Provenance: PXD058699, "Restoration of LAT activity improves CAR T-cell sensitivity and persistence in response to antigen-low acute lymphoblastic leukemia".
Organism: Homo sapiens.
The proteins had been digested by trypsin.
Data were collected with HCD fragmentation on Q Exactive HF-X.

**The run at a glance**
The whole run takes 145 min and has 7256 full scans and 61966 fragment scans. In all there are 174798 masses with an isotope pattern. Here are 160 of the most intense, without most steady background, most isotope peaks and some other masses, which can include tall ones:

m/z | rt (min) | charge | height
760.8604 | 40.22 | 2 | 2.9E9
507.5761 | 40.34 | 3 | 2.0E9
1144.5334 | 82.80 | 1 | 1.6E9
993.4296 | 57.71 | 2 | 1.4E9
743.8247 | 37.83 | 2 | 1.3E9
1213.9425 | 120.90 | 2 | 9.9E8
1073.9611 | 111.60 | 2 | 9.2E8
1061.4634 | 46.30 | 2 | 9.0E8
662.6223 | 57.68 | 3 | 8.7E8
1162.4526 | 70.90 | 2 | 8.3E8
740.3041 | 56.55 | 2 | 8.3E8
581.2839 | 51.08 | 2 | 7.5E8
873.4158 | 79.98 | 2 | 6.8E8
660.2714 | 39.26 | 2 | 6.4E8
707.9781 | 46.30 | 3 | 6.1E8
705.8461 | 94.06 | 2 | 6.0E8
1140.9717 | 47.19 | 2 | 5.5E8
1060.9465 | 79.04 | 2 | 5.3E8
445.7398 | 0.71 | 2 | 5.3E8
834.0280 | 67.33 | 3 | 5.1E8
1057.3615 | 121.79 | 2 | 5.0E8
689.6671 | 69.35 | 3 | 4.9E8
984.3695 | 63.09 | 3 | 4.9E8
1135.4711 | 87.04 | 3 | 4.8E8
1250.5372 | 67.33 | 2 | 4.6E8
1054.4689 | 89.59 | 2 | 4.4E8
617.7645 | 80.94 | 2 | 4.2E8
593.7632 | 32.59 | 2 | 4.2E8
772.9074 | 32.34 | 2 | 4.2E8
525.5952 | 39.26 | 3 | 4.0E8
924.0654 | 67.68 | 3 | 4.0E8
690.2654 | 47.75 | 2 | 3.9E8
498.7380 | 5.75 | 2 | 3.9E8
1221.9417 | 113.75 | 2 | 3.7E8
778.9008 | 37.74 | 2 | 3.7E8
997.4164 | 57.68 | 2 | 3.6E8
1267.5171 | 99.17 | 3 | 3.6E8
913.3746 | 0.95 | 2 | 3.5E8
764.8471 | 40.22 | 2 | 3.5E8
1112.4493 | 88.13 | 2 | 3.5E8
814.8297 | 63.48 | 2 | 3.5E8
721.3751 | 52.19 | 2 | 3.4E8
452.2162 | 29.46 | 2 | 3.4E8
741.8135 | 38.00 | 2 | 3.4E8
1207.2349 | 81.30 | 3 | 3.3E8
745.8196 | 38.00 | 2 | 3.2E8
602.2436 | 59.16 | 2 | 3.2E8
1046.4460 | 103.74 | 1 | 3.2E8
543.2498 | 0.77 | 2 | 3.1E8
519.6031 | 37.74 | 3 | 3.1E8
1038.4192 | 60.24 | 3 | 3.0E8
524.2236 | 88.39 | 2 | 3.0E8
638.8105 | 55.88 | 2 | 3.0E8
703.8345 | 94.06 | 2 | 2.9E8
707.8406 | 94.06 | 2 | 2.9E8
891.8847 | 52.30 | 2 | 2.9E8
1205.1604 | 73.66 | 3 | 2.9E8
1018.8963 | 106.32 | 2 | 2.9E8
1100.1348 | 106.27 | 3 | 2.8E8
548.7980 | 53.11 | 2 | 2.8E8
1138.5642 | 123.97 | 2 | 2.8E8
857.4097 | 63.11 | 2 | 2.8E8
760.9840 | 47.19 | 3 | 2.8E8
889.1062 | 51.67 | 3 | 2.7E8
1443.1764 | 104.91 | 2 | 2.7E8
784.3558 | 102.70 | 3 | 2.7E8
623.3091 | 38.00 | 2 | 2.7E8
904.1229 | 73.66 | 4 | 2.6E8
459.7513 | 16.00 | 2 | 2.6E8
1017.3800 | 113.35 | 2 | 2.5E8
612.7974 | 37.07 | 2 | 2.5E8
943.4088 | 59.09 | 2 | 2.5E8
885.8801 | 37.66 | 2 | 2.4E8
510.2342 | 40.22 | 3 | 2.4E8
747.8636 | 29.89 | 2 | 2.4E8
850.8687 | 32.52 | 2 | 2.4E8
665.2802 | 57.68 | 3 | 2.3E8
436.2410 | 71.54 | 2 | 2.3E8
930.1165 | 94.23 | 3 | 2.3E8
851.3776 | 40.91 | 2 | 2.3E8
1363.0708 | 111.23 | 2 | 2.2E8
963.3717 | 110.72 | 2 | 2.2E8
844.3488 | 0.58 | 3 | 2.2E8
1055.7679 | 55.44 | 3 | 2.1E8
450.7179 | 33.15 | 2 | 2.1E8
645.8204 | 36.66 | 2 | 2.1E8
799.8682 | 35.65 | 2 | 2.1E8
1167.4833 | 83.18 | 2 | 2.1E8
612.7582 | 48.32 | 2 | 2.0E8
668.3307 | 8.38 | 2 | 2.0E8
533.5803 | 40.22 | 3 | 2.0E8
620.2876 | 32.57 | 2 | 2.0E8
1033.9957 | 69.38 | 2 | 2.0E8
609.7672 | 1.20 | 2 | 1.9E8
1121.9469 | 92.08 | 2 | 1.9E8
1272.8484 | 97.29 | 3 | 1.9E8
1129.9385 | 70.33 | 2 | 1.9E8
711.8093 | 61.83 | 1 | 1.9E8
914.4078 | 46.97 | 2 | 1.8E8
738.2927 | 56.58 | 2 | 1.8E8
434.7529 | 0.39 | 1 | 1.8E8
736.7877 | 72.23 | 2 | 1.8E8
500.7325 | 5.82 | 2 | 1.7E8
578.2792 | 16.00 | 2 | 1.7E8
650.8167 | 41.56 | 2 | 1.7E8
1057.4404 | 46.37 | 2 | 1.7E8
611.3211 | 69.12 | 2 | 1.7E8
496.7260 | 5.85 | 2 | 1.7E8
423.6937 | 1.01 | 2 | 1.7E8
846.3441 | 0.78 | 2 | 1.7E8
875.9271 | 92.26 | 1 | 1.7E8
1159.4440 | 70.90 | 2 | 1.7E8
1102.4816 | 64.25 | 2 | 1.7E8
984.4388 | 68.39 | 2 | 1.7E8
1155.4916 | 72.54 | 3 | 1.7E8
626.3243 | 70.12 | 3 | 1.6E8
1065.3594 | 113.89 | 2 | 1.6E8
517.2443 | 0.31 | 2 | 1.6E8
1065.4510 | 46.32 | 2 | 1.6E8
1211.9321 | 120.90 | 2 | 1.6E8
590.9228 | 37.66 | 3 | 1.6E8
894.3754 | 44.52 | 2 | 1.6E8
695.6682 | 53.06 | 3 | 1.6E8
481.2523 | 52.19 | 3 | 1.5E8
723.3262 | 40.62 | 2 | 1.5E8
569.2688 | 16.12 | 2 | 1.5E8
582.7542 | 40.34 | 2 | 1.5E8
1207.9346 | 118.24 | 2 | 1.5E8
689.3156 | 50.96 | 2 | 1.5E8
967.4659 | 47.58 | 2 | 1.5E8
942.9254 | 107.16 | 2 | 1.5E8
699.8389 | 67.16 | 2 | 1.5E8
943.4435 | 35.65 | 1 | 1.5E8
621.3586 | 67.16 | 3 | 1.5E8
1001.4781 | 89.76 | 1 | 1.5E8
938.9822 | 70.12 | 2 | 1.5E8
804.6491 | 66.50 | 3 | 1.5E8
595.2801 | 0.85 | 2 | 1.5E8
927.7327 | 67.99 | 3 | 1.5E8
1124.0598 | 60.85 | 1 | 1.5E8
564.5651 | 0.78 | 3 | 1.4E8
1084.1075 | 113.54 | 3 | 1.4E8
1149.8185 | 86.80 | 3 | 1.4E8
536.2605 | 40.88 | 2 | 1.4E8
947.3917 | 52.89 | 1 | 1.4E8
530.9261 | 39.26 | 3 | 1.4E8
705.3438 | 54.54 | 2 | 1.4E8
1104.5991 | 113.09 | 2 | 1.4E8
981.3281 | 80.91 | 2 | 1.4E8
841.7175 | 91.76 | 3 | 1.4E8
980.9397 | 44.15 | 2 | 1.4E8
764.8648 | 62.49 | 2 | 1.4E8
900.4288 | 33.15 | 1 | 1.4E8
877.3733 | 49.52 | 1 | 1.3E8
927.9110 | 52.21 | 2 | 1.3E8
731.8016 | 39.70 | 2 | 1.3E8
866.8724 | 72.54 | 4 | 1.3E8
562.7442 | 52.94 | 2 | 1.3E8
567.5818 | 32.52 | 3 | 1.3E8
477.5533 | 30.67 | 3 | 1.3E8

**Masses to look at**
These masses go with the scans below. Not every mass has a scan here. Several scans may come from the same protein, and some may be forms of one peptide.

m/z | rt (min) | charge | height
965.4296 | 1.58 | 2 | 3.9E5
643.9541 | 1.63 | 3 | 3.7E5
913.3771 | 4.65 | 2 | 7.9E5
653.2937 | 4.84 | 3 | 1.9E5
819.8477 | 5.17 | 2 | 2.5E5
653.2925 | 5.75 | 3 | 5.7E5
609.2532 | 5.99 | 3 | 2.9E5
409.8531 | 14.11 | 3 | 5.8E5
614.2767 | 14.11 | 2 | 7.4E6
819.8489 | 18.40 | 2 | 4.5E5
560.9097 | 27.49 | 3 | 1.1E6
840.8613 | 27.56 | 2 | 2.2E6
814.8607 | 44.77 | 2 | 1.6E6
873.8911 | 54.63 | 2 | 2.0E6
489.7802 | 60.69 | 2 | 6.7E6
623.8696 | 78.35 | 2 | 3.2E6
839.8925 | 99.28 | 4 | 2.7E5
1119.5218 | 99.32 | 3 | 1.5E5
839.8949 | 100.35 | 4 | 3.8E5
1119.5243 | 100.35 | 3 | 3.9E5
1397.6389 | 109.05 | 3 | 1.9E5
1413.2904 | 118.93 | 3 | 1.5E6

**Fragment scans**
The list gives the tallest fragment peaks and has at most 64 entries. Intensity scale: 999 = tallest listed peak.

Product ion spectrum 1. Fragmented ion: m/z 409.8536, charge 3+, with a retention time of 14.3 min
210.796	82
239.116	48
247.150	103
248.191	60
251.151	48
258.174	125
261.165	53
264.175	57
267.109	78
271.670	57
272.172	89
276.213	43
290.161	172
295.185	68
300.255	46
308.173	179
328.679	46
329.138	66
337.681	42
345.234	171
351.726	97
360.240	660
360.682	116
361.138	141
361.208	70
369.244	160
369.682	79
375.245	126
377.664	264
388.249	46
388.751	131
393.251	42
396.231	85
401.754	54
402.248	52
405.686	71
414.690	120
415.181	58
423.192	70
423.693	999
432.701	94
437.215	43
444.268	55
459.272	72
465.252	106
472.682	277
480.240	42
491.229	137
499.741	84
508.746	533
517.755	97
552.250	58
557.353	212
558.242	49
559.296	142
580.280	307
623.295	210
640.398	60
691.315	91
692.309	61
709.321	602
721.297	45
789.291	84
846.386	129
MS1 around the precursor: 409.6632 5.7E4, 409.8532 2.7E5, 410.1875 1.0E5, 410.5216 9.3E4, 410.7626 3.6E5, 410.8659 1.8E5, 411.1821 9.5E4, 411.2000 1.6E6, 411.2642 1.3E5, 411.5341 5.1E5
Candidates, best first: {"LGIHEDS(+79.97)TNR(+6.02)": "good"}
What each peak is: 295.185 [y2+], 308.173 [GIH internal], 396.231 [y3+], 423.693 [y7-H3PO4++], 437.215 [GIHE internal], 465.252 [y4-H3PO4+], 472.682 [y7++], 480.240 [y8-H3PO4++], 508.746 [y9-H3PO4++], 580.280 [y5-H3PO4+], 709.321 [y6-H3PO4+], 789.291 [y6-H2O+], 846.386 [y7-H3PO4+]

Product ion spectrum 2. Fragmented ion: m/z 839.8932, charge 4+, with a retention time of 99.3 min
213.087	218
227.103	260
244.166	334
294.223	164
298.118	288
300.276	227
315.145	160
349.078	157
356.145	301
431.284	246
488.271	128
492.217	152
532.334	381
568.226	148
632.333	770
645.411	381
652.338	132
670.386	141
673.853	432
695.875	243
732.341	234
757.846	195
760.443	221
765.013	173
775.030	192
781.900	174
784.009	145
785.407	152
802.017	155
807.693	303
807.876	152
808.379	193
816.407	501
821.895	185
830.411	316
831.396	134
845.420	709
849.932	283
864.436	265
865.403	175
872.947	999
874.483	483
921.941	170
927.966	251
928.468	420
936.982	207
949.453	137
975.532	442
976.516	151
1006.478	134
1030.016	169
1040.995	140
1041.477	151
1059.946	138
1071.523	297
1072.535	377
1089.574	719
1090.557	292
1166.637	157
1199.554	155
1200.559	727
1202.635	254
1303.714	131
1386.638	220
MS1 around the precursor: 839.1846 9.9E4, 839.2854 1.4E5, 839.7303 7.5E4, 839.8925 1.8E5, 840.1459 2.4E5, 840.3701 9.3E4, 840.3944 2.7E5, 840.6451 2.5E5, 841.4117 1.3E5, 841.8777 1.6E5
Candidates, best first: {"IK(+4.03)EEEPDPEEWQLS(+79.97)GDSTLNTNDLTHLR(+6.02)": "good"}
What each peak is: 213.087 [PD internal], 227.103 [EP internal], 294.223 [y2+], 315.145 [WQ internal], 356.145 [EEP internal], 431.284 [y3+], 488.271 [y8++], 532.334 [y4+], 568.226 [PDPEE internal], 645.411 [y5+], 695.875 [y12++], 757.846 [b12++], 760.443 [y6+], 781.900 [y14++], 816.407 [y15-H3PO4++], 845.420 [b7+], 865.403 [y15++], 872.947 [y16-H3PO4++], 874.483 [y7+], 921.941 [y16++], 936.982 [y17-H3PO4++], 975.532 [y8+], 1030.016 [y18-H3PO4++], 1071.523 [b9+], 1072.535 [b9+ M+1], 1089.574 [y9+], 1199.554 [y20-NH3++], 1200.559 [b10+], 1303.714 [y11+], 1386.638 [b11+]

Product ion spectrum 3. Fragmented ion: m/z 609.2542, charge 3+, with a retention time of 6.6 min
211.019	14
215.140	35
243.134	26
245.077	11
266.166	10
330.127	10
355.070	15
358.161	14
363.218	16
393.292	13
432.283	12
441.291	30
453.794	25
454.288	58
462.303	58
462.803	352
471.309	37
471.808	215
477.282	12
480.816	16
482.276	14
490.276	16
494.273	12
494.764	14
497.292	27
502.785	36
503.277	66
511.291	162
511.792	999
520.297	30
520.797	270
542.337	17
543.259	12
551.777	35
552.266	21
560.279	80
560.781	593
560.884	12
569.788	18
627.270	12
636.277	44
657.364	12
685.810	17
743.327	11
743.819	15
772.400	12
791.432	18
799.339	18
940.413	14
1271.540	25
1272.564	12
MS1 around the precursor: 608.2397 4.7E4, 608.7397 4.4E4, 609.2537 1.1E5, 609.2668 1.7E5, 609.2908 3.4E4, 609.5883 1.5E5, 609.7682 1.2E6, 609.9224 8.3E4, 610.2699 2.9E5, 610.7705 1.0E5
Candidates, best first: {"IEDVGS(+79.97)DEEDDSGK(+4.03)DK(+4.03)": "good"}
What each peak is: 215.140 [a2+], 243.134 [b2+], 266.166 [y2+], 358.161 [b3+], 542.337 [y5+], 636.277 [y12-H3PO4++], 657.364 [y6+], 685.810 [y13-H3PO4++], 743.327 [y14-H3PO4++], 772.400 [y7+], 1271.540 [y12-H3PO4+]

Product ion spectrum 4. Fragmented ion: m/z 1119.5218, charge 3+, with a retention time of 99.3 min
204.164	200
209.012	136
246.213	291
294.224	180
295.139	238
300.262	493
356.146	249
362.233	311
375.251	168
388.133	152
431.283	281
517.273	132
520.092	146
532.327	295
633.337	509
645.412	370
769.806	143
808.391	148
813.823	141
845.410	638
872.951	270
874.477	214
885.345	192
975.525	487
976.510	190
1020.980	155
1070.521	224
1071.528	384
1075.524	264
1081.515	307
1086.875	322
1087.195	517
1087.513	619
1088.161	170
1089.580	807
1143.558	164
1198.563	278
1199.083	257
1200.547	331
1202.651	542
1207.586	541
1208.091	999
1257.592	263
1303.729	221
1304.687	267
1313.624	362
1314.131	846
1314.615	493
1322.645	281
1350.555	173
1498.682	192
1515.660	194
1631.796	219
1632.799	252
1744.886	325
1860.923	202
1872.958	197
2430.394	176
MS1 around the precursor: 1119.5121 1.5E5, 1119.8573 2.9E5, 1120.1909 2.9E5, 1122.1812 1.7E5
Candidates, best first: {"IK(+4.03)EEEPDPEEWQLSGDS(+79.97)TLNTNDLTHLR(+6.02)": "tentative", "IK(+4.03)EEEPDPEEWQLS(+79.97)GDSTLNTNDLTHLR(+6.02)": "tentative", "IK(+4.03)EEEPDPEEWQLSGDST(+79.97)LNTNDLTHLR(+6.02)": "speculative"}
What each peak is, assuming the first: 246.213 [b2+], 294.224 [y2+], 356.146 [EEP internal], 375.251 [b3+], 388.133 [EEE internal], 431.283 [y3+], 532.327 [y4+], 633.337 [b5+], 645.412 [y5+], 845.410 [b7+], 872.951 [y16-H3PO4++], 874.477 [y7+], 975.525 [y8+], 1071.528 [b9+], 1086.875 [prec-H3PO4+++], 1089.580 [y9+], 1200.547 [b10+], 1202.651 [y10+], 1207.586 [y21-H3PO4++], 1208.091 [y21-H3PO4++ M+1], 1303.729 [y11+], 1313.624 [y23-H3PO4++], 1314.131 [y23-H3PO4++ M+1], 1631.796 [y15-H3PO4+], 1632.799 [y15-H3PO4+ M+1], 1744.886 [y16-H3PO4+], 1872.958 [y17-H3PO4+]

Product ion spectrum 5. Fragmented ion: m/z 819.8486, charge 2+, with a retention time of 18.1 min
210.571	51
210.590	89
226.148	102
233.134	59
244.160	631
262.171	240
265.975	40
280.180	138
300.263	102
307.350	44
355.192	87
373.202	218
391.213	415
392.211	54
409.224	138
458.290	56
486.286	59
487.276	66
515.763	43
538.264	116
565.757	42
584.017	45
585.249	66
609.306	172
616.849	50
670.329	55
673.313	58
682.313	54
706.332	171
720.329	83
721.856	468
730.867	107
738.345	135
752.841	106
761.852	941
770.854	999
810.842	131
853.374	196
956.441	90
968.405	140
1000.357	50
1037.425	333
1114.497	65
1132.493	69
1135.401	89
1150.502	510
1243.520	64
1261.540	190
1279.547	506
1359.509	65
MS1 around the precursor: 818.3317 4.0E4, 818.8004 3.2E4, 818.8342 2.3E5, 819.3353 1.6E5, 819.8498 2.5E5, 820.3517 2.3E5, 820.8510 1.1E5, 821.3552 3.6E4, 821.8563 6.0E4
Candidates, best first: {"EK(+4.03)EIS(+79.97)DDEAEEEK(+4.03)": "firm"}
What each peak is: 244.160 [b2-H2O+], 262.171 [b2+], 280.180 [y2+], 373.202 [b3-H2O+], 391.213 [b3+], 409.224 [y3+], 486.286 [b4-H2O+], 487.276 [b4-NH3+], 538.264 [y4+], 609.306 [y5+], 706.332 [y12-H3PO4++], 720.329 [y6-H2O+], 738.345 [y6+], 770.854 [prec-H3PO4++], 810.842 [prec-H2O++], 853.374 [y7+], 968.405 [y8+], 1037.425 [y9-H3PO4+], 1132.493 [b10-H3PO4+], 1135.401 [y9+], 1150.502 [y10-H3PO4+], 1261.540 [b11-H3PO4+], 1279.547 [y11-H3PO4+], 1359.509 [b11+]

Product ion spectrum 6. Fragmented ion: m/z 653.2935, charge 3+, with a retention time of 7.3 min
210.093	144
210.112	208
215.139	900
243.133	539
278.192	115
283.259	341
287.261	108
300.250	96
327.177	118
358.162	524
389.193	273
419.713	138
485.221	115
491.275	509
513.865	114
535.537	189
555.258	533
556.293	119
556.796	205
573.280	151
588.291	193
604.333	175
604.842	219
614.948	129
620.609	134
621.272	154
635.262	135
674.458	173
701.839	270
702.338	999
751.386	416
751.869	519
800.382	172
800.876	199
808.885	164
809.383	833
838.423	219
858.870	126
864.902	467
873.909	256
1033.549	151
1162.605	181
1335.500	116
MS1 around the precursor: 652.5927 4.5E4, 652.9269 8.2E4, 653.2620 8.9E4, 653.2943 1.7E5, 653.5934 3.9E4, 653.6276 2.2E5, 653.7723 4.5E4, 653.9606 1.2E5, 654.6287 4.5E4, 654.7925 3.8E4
Against scan 3, the neutral mass is about 132.12 Da heavier. Recurring here: scan 3's b2+ and b3+. Moved by the same mass: scan 3's y5+ to 674.458 (y6+ here).
Candidates, best first: {"IEDVGS(+79.97)DEEDDSGK(+4.03)DK(+4.03)K(+4.03)": "firm"}
What each peak is: 215.139 [a2+], 243.133 [b2+], 283.259 [y2+], 358.162 [b3+], 573.280 [y10-NH3++], 674.458 [y6+], 702.338 [y13-H3PO4++], 751.869 [y14-H3PO4++], 809.383 [y15-H3PO4++], 873.909 [y16-H3PO4++], 1033.549 [y9+], 1162.605 [y10+]

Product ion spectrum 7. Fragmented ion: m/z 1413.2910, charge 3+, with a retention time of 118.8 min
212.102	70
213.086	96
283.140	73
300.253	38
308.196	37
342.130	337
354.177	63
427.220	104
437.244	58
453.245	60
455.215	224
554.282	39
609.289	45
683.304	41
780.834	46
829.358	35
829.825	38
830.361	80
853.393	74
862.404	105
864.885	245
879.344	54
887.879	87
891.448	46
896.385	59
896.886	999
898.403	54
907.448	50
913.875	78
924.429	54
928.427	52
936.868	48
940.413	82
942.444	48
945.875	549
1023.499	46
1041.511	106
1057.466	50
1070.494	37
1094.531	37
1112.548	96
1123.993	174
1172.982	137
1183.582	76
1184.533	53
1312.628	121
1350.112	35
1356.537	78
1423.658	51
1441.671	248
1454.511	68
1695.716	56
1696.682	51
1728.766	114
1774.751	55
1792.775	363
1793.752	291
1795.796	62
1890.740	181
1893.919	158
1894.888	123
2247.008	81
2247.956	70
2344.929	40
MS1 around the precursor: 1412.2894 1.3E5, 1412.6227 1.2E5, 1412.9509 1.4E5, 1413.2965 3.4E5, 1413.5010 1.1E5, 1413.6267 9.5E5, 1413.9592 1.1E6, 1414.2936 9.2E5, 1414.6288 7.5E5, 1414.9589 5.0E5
Candidates, best first: {"LGLGIDEDEVAAEEPNAAVPDEIPPLEGDEDAS(+79.97)R(+6.02)M(+15.99)EEVD": "good"}
What each peak is: 212.102 [PN internal], 213.086 [PD internal], 283.140 [PNA internal], 308.196 [IPP internal], 342.130 [PDE internal], 354.177 [PNAA internal], 453.245 [PNAAV internal], 455.215 [PDEI internal], 609.289 [PPLEGD internal], 896.886 [y16-H3PO4++], 913.875 [y16-CH4SO++], 924.429 [b9-H2O+], 936.868 [y16-H2O++], 940.413 [y8-H3PO4+], 942.444 [b9+], 945.875 [y16++], 1023.499 [b10-H2O+], 1041.511 [b10+], 1094.531 [b11-H2O+], 1112.548 [b11+], 1123.993 [y20-H3PO4++], 1172.982 [y20++], 1183.582 [b12+], 1312.628 [b13+], 1350.112 [y25-H3PO4++], 1356.537 [y12-H3PO4+], 1423.658 [b14-H2O+], 1441.671 [b14+], 1454.511 [y12+], 1695.716 [y15-H3PO4+], 1792.775 [y16-H3PO4+], 1890.740 [y16+], 1893.919 [b19+], 2344.929 [y20+]

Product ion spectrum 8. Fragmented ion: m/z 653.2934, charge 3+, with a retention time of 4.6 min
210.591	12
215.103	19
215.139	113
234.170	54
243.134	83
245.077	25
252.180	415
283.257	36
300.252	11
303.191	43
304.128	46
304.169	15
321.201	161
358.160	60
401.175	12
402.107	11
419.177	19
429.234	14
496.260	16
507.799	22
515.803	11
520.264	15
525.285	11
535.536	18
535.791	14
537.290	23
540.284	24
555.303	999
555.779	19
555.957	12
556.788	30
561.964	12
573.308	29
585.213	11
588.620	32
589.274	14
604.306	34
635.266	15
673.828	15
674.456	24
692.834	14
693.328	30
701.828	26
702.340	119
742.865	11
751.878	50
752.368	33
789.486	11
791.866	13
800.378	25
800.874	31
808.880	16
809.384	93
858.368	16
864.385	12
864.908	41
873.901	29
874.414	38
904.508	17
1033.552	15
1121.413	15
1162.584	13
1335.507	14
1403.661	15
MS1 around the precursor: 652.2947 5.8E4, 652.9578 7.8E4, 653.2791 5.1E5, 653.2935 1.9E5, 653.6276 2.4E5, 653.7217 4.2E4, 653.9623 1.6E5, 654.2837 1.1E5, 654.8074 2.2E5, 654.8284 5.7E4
Same precursor as scan 6, but 3 min earlier. Shared peaks include scan 6's b2+, b3+, y2+, y6+, y9+ and y10+.
Candidates, best first: {"IEDVGS(+79.97)DEEDDSGK(+4.03)DK(+4.03)K(+4.03)": "firm"}
What each peak is: 215.139 [a2+], 243.134 [b2+], 283.257 [y2+], 358.160 [b3+], 673.828 [y12-H3PO4++], 674.456 [y6+], 702.340 [y13-H3PO4++], 751.878 [y14-H3PO4++], 789.486 [y7+], 809.384 [y15-H3PO4++], 858.368 [y15++], 873.901 [y16-H3PO4++], 904.508 [y8+], 1033.552 [y9+], 1162.584 [y10+], 1403.661 [y13-H3PO4+]

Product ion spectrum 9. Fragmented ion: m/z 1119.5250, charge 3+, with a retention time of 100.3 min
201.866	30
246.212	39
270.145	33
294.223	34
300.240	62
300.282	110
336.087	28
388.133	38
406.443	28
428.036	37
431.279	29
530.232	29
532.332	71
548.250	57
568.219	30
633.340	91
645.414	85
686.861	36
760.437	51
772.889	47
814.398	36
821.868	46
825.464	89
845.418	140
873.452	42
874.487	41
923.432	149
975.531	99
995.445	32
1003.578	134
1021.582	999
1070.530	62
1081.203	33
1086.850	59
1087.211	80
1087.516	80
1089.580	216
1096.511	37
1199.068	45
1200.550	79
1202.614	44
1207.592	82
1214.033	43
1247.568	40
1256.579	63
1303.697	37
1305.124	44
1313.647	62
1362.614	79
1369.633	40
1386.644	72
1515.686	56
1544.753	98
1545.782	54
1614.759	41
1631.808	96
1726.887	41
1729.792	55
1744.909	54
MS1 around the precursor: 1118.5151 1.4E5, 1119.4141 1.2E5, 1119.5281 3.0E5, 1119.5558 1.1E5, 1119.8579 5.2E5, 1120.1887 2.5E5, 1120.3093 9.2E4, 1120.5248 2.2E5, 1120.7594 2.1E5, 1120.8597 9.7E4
Same neutral mass as scan 2, in a different charge state. A modification may sit on another residue here, which would move the fragments between the two sites. The peaks in common include scan 2's y3+, y4+, y5+, y6+, y7+, y8+, y9+ and y11+.
Candidates, best first: {"IK(+4.03)EEEPDPEEWQLSGDS(+79.97)TLNTNDLTHLR(+6.02)": "good", "IK(+4.03)EEEPDPEEWQLSGDST(+79.97)LNTNDLTHLR(+6.02)": "speculative"}
What each peak is, assuming the first: 246.212 [b2+], 294.223 [y2+], 388.133 [EEE internal], 431.279 [y3+], 532.332 [y4+], 633.340 [b5+], 645.414 [y5+], 686.861 [y12-H3PO4++], 760.437 [y6+], 772.889 [y14-H3PO4++], 814.398 [b13++], 821.868 [y14++], 845.418 [b7+], 874.487 [y7+], 975.531 [y8+], 1086.850 [prec-H3PO4+++], 1089.580 [y9+], 1199.068 [y20-H2O++], 1200.550 [b10+], 1207.592 [y21-H3PO4++], 1247.568 [y21-H2O++], 1256.579 [y21++], 1303.697 [y11+], 1313.647 [y23-H3PO4++], 1362.614 [y23++], 1369.633 [b11-NH3+], 1386.644 [b11+], 1544.753 [y14-H3PO4+], 1631.808 [y15-H3PO4+], 1729.792 [y15+], 1744.909 [y16-H3PO4+]

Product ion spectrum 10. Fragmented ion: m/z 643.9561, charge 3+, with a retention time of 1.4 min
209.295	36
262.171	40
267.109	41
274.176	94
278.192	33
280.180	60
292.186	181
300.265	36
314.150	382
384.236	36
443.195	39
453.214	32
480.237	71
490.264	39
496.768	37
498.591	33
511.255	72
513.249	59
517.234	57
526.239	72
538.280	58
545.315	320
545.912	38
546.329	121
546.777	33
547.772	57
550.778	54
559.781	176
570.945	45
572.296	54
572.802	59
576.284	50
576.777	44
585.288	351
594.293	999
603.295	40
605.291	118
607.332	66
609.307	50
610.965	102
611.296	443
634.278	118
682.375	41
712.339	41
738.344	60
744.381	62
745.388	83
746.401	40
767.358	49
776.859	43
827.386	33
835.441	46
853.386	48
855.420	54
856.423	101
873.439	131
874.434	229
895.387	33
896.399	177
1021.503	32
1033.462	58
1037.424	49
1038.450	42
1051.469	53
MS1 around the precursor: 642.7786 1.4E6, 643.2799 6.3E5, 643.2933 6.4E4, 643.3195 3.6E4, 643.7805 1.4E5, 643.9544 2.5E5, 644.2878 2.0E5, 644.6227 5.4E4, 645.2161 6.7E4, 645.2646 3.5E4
Relative to scan 5, the neutral mass is about 291.16 Da heavier. The peaks in common include that scan's y2+, y5+ and y6+. Moved by the same mass: scan 5's b3+ to 682.375 (b5+ here).
Candidates, best first: {"ER(+6.02)EK(+4.03)EIS(+79.97)DDEAEEEK(+4.03)": "good"}
What each peak is: 262.171 [y2-H2O+], 280.180 [y2+], 490.264 [b8-H3PO4++], 547.772 [b9-H3PO4++], 609.307 [y5+], 611.296 [prec-H3PO4+++], 682.375 [b5+], 712.339 [b12-H3PO4++], 738.344 [y6+], 776.859 [b13-H3PO4++], 1037.424 [y9-H3PO4+]

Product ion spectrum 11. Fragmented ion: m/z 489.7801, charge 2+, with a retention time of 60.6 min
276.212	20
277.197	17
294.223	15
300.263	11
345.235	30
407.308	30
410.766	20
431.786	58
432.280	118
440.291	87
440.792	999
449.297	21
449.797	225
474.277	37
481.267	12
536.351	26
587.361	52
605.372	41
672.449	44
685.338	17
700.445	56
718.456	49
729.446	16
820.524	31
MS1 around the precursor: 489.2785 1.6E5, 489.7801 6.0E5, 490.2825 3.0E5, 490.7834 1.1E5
Candidates, best first: {"R(+6.02)LS(+79.97)ELLR(+6.02)": "firm"}
What each peak is: 276.212 [b2+], 277.197 [y2-NH3+], 294.223 [y2+], 345.235 [b3-H3PO4+], 407.308 [y3+], 440.792 [prec-H3PO4++], 474.277 [b4-H3PO4+], 481.267 [prec-NH3++], 536.351 [y4+], 587.361 [b5-H3PO4+], 605.372 [y5-H3PO4+], 685.338 [b5+], 700.445 [b6-H3PO4+], 718.456 [y6-H3PO4+]

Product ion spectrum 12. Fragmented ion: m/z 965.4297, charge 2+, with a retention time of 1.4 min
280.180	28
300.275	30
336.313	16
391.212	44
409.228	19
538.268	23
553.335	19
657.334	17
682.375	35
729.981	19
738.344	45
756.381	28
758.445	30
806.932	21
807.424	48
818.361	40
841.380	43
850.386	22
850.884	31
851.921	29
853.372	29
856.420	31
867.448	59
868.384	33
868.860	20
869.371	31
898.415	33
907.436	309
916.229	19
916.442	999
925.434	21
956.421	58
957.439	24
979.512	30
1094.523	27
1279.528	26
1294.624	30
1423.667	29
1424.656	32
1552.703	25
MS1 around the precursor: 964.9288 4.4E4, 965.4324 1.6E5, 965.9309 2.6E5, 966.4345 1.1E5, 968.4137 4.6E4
Same neutral mass as scan 10, in a different charge state and at about the same time. Recurring here: that scan's b5+, y2+ and y6+.
Candidates, best first: {"ER(+6.02)EK(+4.03)EIS(+79.97)DDEAEEEK(+4.03)": "firm"}
What each peak is: 280.180 [y2+], 391.212 [y3-H2O+], 409.228 [y3+], 538.268 [y4+], 553.335 [b4+], 682.375 [b5+], 738.344 [y6+], 841.380 [b14-H3PO4++], 851.921 [y14-H3PO4++], 853.372 [y7+], 916.442 [prec-H3PO4++], 956.421 [prec-H2O++], 979.512 [b8-H3PO4+], 1094.523 [b9-H3PO4+], 1294.624 [b11-H3PO4+], 1423.667 [b12-H3PO4+], 1552.703 [b13-H3PO4+]

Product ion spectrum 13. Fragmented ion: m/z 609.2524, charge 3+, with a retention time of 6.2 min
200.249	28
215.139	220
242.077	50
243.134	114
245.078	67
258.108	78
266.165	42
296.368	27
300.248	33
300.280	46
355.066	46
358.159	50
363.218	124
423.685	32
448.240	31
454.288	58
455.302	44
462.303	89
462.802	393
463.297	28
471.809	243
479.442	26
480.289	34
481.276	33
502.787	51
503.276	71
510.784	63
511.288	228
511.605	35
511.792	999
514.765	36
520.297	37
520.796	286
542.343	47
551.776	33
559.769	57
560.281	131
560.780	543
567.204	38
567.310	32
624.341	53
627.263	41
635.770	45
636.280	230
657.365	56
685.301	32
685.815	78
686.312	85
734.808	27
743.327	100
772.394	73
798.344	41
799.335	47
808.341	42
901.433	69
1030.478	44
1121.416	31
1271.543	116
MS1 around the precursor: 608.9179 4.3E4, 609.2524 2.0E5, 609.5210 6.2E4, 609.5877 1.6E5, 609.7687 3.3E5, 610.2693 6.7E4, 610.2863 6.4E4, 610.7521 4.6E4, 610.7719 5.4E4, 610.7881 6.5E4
The same precursor as scan 3 and at about the same time. Shared peaks include that scan's b2+, b3+, y2+, y5+, y6+ and y7+.
Candidates, best first: {"IEDVGS(+79.97)DEEDDSGK(+4.03)DK(+4.03)": "firm"}
What each peak is: 215.139 [a2+], 243.134 [b2+], 266.165 [y2+], 358.159 [b3+], 455.302 [y4+], 542.343 [y5+], 636.280 [y12-H3PO4++], 657.365 [y6+], 685.815 [y13-H3PO4++], 686.312 [y13-H3PO4++ M+1], 734.808 [y13++], 743.327 [y14-H3PO4++], 772.394 [y7+], 901.433 [y8+], 1030.478 [y9+], 1271.543 [y12-H3PO4+]

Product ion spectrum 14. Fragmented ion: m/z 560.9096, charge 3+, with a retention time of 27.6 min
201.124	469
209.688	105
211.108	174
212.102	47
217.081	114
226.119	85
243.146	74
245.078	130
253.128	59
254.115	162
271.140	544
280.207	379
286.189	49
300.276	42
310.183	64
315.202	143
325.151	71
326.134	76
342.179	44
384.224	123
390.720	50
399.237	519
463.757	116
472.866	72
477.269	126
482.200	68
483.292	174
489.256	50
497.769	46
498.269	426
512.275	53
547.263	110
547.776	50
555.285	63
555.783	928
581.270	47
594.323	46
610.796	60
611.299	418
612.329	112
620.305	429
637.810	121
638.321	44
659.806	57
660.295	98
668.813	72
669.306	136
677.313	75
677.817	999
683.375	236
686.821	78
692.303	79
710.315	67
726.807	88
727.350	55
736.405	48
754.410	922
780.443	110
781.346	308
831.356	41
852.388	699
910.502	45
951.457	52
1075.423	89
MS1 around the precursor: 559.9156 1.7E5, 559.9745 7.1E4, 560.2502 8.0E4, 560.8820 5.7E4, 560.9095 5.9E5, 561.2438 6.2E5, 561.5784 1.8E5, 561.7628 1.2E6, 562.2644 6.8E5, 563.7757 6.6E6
Candidates, best first: {"EVDEDS(+79.97)EPER(+6.02)EVR(+6.02)": "firm"}
What each peak is: 201.124 [a2+], 211.108 [b2-H2O+], 217.081 [DE-CO internal], 245.078 [DE internal], 280.207 [y2+], 286.189 [y4++], 326.134 [b3-H2O+], 390.720 [y6-NH3++], 399.237 [y6++], 463.757 [y7++], 498.269 [y8-H3PO4++], 547.263 [y8++], 555.783 [y9-H3PO4++], 620.305 [y10-H3PO4++], 677.817 [y11-H3PO4++], 726.807 [y11++], 727.350 [y12-H3PO4++], 780.443 [y6-NH3+]

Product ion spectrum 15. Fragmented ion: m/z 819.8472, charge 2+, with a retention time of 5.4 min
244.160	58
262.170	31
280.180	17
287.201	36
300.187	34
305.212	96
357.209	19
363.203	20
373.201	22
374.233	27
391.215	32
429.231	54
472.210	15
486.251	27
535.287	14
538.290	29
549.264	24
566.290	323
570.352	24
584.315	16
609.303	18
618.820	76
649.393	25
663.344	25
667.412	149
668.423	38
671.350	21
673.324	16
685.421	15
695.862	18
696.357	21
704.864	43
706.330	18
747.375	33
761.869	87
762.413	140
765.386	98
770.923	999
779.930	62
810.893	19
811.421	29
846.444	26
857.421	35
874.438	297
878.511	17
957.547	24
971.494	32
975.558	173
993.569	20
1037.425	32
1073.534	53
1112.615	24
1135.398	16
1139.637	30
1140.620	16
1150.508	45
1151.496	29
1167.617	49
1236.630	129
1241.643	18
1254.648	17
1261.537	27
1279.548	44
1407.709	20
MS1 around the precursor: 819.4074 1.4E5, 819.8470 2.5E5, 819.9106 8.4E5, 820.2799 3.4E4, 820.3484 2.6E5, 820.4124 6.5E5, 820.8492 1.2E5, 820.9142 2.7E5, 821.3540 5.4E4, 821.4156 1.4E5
The same precursor as scan 5, but 13 min earlier. The peaks in common include scan 5's b2+, b3+, y2+, y5+ and y9+.
Candidates, best first: {"EK(+4.03)EIS(+79.97)DDEAEEEK(+4.03)": "good"}
What each peak is: 244.160 [b2-H2O+], 262.170 [b2+], 280.180 [y2+], 373.201 [b3-H2O+], 391.215 [b3+], 609.303 [y5+], 1037.425 [y9-H3PO4+], 1135.398 [y9+], 1150.508 [y10-H3PO4+], 1261.537 [b11-H3PO4+], 1279.548 [y11-H3PO4+]

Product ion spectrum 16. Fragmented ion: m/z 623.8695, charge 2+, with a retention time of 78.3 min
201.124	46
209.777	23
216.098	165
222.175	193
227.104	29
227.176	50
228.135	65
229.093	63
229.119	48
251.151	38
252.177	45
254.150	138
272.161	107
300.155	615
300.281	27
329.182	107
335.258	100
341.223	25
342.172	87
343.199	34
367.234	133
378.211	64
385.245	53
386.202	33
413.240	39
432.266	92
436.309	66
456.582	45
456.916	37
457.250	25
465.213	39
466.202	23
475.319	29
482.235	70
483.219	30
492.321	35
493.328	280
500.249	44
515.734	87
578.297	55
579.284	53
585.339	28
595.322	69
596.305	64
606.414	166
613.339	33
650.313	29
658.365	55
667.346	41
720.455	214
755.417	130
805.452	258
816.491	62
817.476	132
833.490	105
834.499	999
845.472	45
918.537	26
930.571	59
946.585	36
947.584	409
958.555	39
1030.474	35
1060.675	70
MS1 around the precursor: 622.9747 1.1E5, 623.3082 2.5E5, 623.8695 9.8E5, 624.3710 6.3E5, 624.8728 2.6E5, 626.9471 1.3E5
Candidates, best first: {"ADLINNLGTIAK(+4.03)": "firm"}
What each peak is: 201.124 [DL-CO internal], 222.175 [y2+], 227.176 [LI internal], 228.135 [IN internal], 229.093 [NN internal], 229.119 [DL internal], 272.161 [a3+], 300.155 [b3+], 335.258 [y3+], 343.199 [GTIA internal], 385.245 [a4+], 386.202 [NLGT internal], 413.240 [b4+], 436.309 [y4+], 475.319 [y5-H2O+], 493.328 [y5+], 606.414 [y6+], 720.455 [y7+], 816.491 [y8-H2O+], 817.476 [y8-NH3+], 834.499 [y8+], 947.584 [y9+], 1060.675 [y10+]

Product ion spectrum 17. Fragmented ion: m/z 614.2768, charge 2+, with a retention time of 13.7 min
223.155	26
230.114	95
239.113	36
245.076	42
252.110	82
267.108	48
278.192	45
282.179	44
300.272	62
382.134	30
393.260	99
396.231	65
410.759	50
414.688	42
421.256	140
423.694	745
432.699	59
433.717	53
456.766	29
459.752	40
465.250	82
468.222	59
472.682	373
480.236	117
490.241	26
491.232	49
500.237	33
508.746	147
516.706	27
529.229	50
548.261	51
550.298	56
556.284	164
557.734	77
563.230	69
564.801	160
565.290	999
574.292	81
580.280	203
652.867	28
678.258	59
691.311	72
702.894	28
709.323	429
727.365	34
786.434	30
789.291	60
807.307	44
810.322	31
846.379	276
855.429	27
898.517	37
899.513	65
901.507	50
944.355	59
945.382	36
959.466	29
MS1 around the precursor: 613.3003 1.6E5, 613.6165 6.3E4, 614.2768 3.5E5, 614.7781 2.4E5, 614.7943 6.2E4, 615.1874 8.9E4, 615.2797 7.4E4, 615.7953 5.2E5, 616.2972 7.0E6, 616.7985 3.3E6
Candidates, best first: {"LGIHEDS(+79.97)TNR(+6.02)": "good"}
What each peak is: 239.113 [HE-CO internal], 245.076 [ED internal], 267.108 [HE internal], 382.134 [HED internal], 393.260 [a4+], 396.231 [y3+], 421.256 [b4+], 423.694 [y7-H3PO4++], 465.250 [y4-H3PO4+], 472.682 [y7++], 480.236 [y8-H3PO4++], 508.746 [y9-H3PO4++], 529.229 [y8++], 550.298 [b5+], 557.734 [y9++], 563.230 [y4+], 565.290 [prec-H3PO4++], 580.280 [y5-H3PO4+], 678.258 [y5+], 709.323 [y6-H3PO4+], 789.291 [y6-H2O+], 807.307 [y6+], 846.379 [y7-H3PO4+], 944.355 [y7+], 959.466 [y8-H3PO4+]

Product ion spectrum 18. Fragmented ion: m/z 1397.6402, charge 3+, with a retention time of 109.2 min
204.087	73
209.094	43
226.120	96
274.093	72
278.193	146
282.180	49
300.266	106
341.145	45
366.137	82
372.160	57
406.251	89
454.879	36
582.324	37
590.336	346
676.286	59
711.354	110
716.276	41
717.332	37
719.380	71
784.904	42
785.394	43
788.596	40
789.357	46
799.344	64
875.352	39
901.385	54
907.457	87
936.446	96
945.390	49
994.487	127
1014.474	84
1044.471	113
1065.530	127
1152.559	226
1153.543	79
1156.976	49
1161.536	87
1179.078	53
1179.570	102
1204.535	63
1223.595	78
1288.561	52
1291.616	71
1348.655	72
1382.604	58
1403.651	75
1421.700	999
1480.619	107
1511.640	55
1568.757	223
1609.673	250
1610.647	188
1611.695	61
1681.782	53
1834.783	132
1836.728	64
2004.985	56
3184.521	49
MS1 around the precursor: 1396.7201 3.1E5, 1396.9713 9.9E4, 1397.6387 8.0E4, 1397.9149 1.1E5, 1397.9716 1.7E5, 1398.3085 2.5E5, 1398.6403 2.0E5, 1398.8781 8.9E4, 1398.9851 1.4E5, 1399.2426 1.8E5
Candidates, best first: {"VPPSS(+79.97)PATQVC(+57.02)FEEPQPSTSTSDLFPTASASSTEPSPAGR(+6.02)": "fair", "VPPS(+79.97)SPATQVC(+57.02)FEEPQPSTSTSDLFPTASASSTEPSPAGR(+6.02)": "speculative"}
What each peak is, assuming the first: 226.120 [PQ internal], 406.251 [y4+], 590.336 [y6+], 711.354 [y15++], 719.380 [y7+], 799.344 [b8-H2O+], 907.457 [y9+], 994.487 [y10+], 1044.471 [b10+], 1065.530 [y11+], 1152.559 [y12+], 1179.078 [y24++], 1179.570 [y24++ M+1], 1223.595 [y13+], 1291.616 [y26++], 1421.700 [y15+], 1480.619 [b13+], 1568.757 [y16+], 1609.673 [b14+], 1834.783 [b16+]

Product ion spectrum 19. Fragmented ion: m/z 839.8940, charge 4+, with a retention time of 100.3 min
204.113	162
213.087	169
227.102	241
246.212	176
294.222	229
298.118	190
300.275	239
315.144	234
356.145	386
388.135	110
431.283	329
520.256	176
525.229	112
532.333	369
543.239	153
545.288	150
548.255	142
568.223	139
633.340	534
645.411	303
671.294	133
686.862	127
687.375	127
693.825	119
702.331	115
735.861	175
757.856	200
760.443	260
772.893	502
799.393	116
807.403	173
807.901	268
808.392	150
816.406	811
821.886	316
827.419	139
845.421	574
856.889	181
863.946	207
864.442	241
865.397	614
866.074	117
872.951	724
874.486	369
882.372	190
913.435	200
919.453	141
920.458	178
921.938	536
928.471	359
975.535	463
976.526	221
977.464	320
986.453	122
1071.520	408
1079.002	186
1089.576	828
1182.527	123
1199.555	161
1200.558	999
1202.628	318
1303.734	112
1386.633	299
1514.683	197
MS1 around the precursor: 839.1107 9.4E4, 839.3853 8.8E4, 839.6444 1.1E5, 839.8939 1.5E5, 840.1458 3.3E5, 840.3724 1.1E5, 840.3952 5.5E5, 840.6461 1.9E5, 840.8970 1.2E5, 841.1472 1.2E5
The same precursor as scan 2. A modification may sit on another residue here, which would move the fragments between the two sites. The peaks in common include scan 2's y4+, y5+, y6+, y7+, y8+, y9+, y15++ and y16++.
Candidates, best first: {"IK(+4.03)EEEPDPEEWQLSGDS(+79.97)TLNTNDLTHLR(+6.02)": "fair", "IK(+4.03)EEEPDPEEWQLSGDST(+79.97)LNTNDLTHLR(+6.02)": "speculative"}
What each peak is, assuming the first: 213.087 [PD internal], 227.102 [EP internal], 246.212 [b2+], 294.222 [y2+], 315.144 [WQ internal], 356.145 [EEP internal], 388.135 [EEE internal], 431.283 [y3+], 520.256 [K(+4.03)EEE internal], 532.333 [y4+], 545.288 [y9++], 548.255 [y14+++], 568.223 [PDPEE internal], 633.340 [b5+], 645.411 [y5+], 686.862 [y12-H3PO4++], 693.825 [b11++], 735.861 [y12++], 757.856 [b12++], 760.443 [y6+], 772.893 [y14-H3PO4++], 816.406 [y15-H3PO4++], 821.886 [y14++], 827.419 [b7-H2O+], 845.421 [b7+], 856.889 [y15-NH3++], 865.397 [y15++], 872.951 [y16-H3PO4++], 874.486 [y7+], 913.435 [y16-NH3++], 921.938 [y16++], 975.535 [y8+], 977.464 [y17-NH3++], 1071.520 [b9+], 1079.002 [y18++], 1089.576 [y9+], 1182.527 [b10-H2O+], 1199.555 [y20-NH3++], 1200.558 [b10+], 1386.633 [b11+], 1514.683 [b12+]

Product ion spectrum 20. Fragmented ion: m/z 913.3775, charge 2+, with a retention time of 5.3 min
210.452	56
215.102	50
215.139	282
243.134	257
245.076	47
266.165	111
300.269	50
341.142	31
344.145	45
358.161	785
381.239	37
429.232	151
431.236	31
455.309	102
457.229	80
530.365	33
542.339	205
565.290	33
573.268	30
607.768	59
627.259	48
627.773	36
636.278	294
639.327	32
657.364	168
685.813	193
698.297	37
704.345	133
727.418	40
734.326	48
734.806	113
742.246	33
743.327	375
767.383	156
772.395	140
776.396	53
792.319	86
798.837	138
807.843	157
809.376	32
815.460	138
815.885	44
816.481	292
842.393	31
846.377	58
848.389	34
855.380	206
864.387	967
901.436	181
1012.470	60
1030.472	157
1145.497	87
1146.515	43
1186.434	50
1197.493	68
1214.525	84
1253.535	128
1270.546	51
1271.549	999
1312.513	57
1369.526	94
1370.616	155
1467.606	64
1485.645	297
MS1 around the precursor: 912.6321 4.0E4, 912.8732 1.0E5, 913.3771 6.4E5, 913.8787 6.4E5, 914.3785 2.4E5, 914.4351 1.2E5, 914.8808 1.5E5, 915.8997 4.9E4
Same neutral mass as scan 3, at another charge. Recurring here: scan 3's b2+, b3+, y2+, y5+, y6+ and y7+.
Candidates, best first: {"IEDVGS(+79.97)DEEDDSGK(+4.03)DK(+4.03)": "firm"}
What each peak is: 215.102 [DV internal], 215.139 [a2+], 243.134 [b2+], 245.076 [ED internal], 266.165 [y2+], 344.145 [EDV internal], 358.161 [b3+], 429.232 [a4+], 455.309 [y4+], 457.229 [b4+], 542.339 [y5+], 607.768 [y11-H3PO4++], 636.278 [y12-H3PO4++], 657.364 [y6+], 685.813 [y13-H3PO4++], 698.297 [b7-H3PO4+], 734.806 [y13++], 743.327 [y14-H3PO4++], 772.395 [y7+], 792.319 [y14++], 807.843 [y15-H3PO4++], 864.387 [prec-H3PO4++], 901.436 [y8+], 1012.470 [y9-H2O+], 1030.472 [y9+], 1145.497 [y10+], 1186.434 [b11-H3PO4+], 1214.525 [y11-H3PO4+], 1271.549 [y12-H3PO4+], 1312.513 [y11+], 1369.526 [y12+], 1370.616 [y13-H3PO4+], 1485.645 [y14-H3PO4+]

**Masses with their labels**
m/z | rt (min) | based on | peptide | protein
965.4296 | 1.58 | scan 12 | ER(+6.02)EK(+4.03)EIS(+79.97)DDEAEEEK(+4.03) | HSP90AB1
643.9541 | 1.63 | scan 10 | ER(+6.02)EK(+4.03)EIS(+79.97)DDEAEEEK(+4.03) | HSP90AB1
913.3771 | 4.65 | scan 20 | IEDVGS(+79.97)DEEDDSGK(+4.03)DK(+4.03) | HSP90AB1 (or a close relative)
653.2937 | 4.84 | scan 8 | IEDVGS(+79.97)DEEDDSGK(+4.03)DK(+4.03)K(+4.03) | HSP90AB1 (or a close relative)
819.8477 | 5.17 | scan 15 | EK(+4.03)EIS(+79.97)DDEAEEEK(+4.03) | HSP90AB1
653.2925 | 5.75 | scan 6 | IEDVGS(+79.97)DEEDDSGK(+4.03)DK(+4.03)K(+4.03) | HSP90AB1 (or a close relative)
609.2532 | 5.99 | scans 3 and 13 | IEDVGS(+79.97)DEEDDSGK(+4.03)DK(+4.03) | HSP90AB1 (or a close relative)
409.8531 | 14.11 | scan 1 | LGIHEDS(+79.97)TNR(+6.02) | HSP90AB1
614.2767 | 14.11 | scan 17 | LGIHEDS(+79.97)TNR(+6.02) | HSP90AB1
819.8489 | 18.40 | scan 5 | EK(+4.03)EIS(+79.97)DDEAEEEK(+4.03) | HSP90AB1
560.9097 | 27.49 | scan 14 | EVDEDS(+79.97)EPER(+6.02)EVR(+6.02) | USP39
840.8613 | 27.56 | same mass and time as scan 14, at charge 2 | EVDEDS(+79.97)EPER(+6.02)EVR(+6.02) | USP39
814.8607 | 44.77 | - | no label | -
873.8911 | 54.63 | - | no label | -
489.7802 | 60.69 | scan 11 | R(+6.02)LS(+79.97)ELLR(+6.02) | HSP90AB1 (or a close relative)
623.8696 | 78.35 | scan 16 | ADLINNLGTIAK(+4.03) | HSP90AB1 (or a close relative)
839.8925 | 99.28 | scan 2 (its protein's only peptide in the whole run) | IK(+4.03)EEEPDPEEWQLS(+79.97)GDSTLNTNDLTHLR(+6.02) | SP3 (rests on one peptide)
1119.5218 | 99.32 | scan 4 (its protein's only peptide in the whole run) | IK(+4.03)EEEPDPEEWQLSGDS(+79.97)TLNTNDLTHLR(+6.02) (site uncertain) | SP3 (rests on one peptide)
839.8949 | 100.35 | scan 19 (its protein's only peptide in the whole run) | IK(+4.03)EEEPDPEEWQLSGDS(+79.97)TLNTNDLTHLR(+6.02) (site uncertain) | SP3 (rests on one peptide)
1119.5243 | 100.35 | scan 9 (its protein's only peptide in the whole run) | IK(+4.03)EEEPDPEEWQLSGDS(+79.97)TLNTNDLTHLR(+6.02) (site uncertain) | SP3 (rests on one peptide)
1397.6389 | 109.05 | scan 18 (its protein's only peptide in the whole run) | VPPSS(+79.97)PATQVC(+57.02)FEEPQPSTSTSDLFPTASASSTEPSPAGR(+6.02) (site uncertain) | CHFR (rests on one peptide)
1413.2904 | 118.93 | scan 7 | LGLGIDEDEVAAEEPNAAVPDEIPPLEGDEDAS(+79.97)R(+6.02)M(+15.99)EEVD | HSP90AB1

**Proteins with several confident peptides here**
- Scans 1, 3, 5, 6, 7, 8, 10, 11, 12, 13, 15, 16, 17 and 20: 8 peptides of Heat shock protein HSP 90-beta (HSP90AB1, P08238). These scans cover residues 96-107, 220-234, 250-266, 439-448, 450-456 and 686-724 of its 724 residues. 4 of the peptides could also come from a close relative.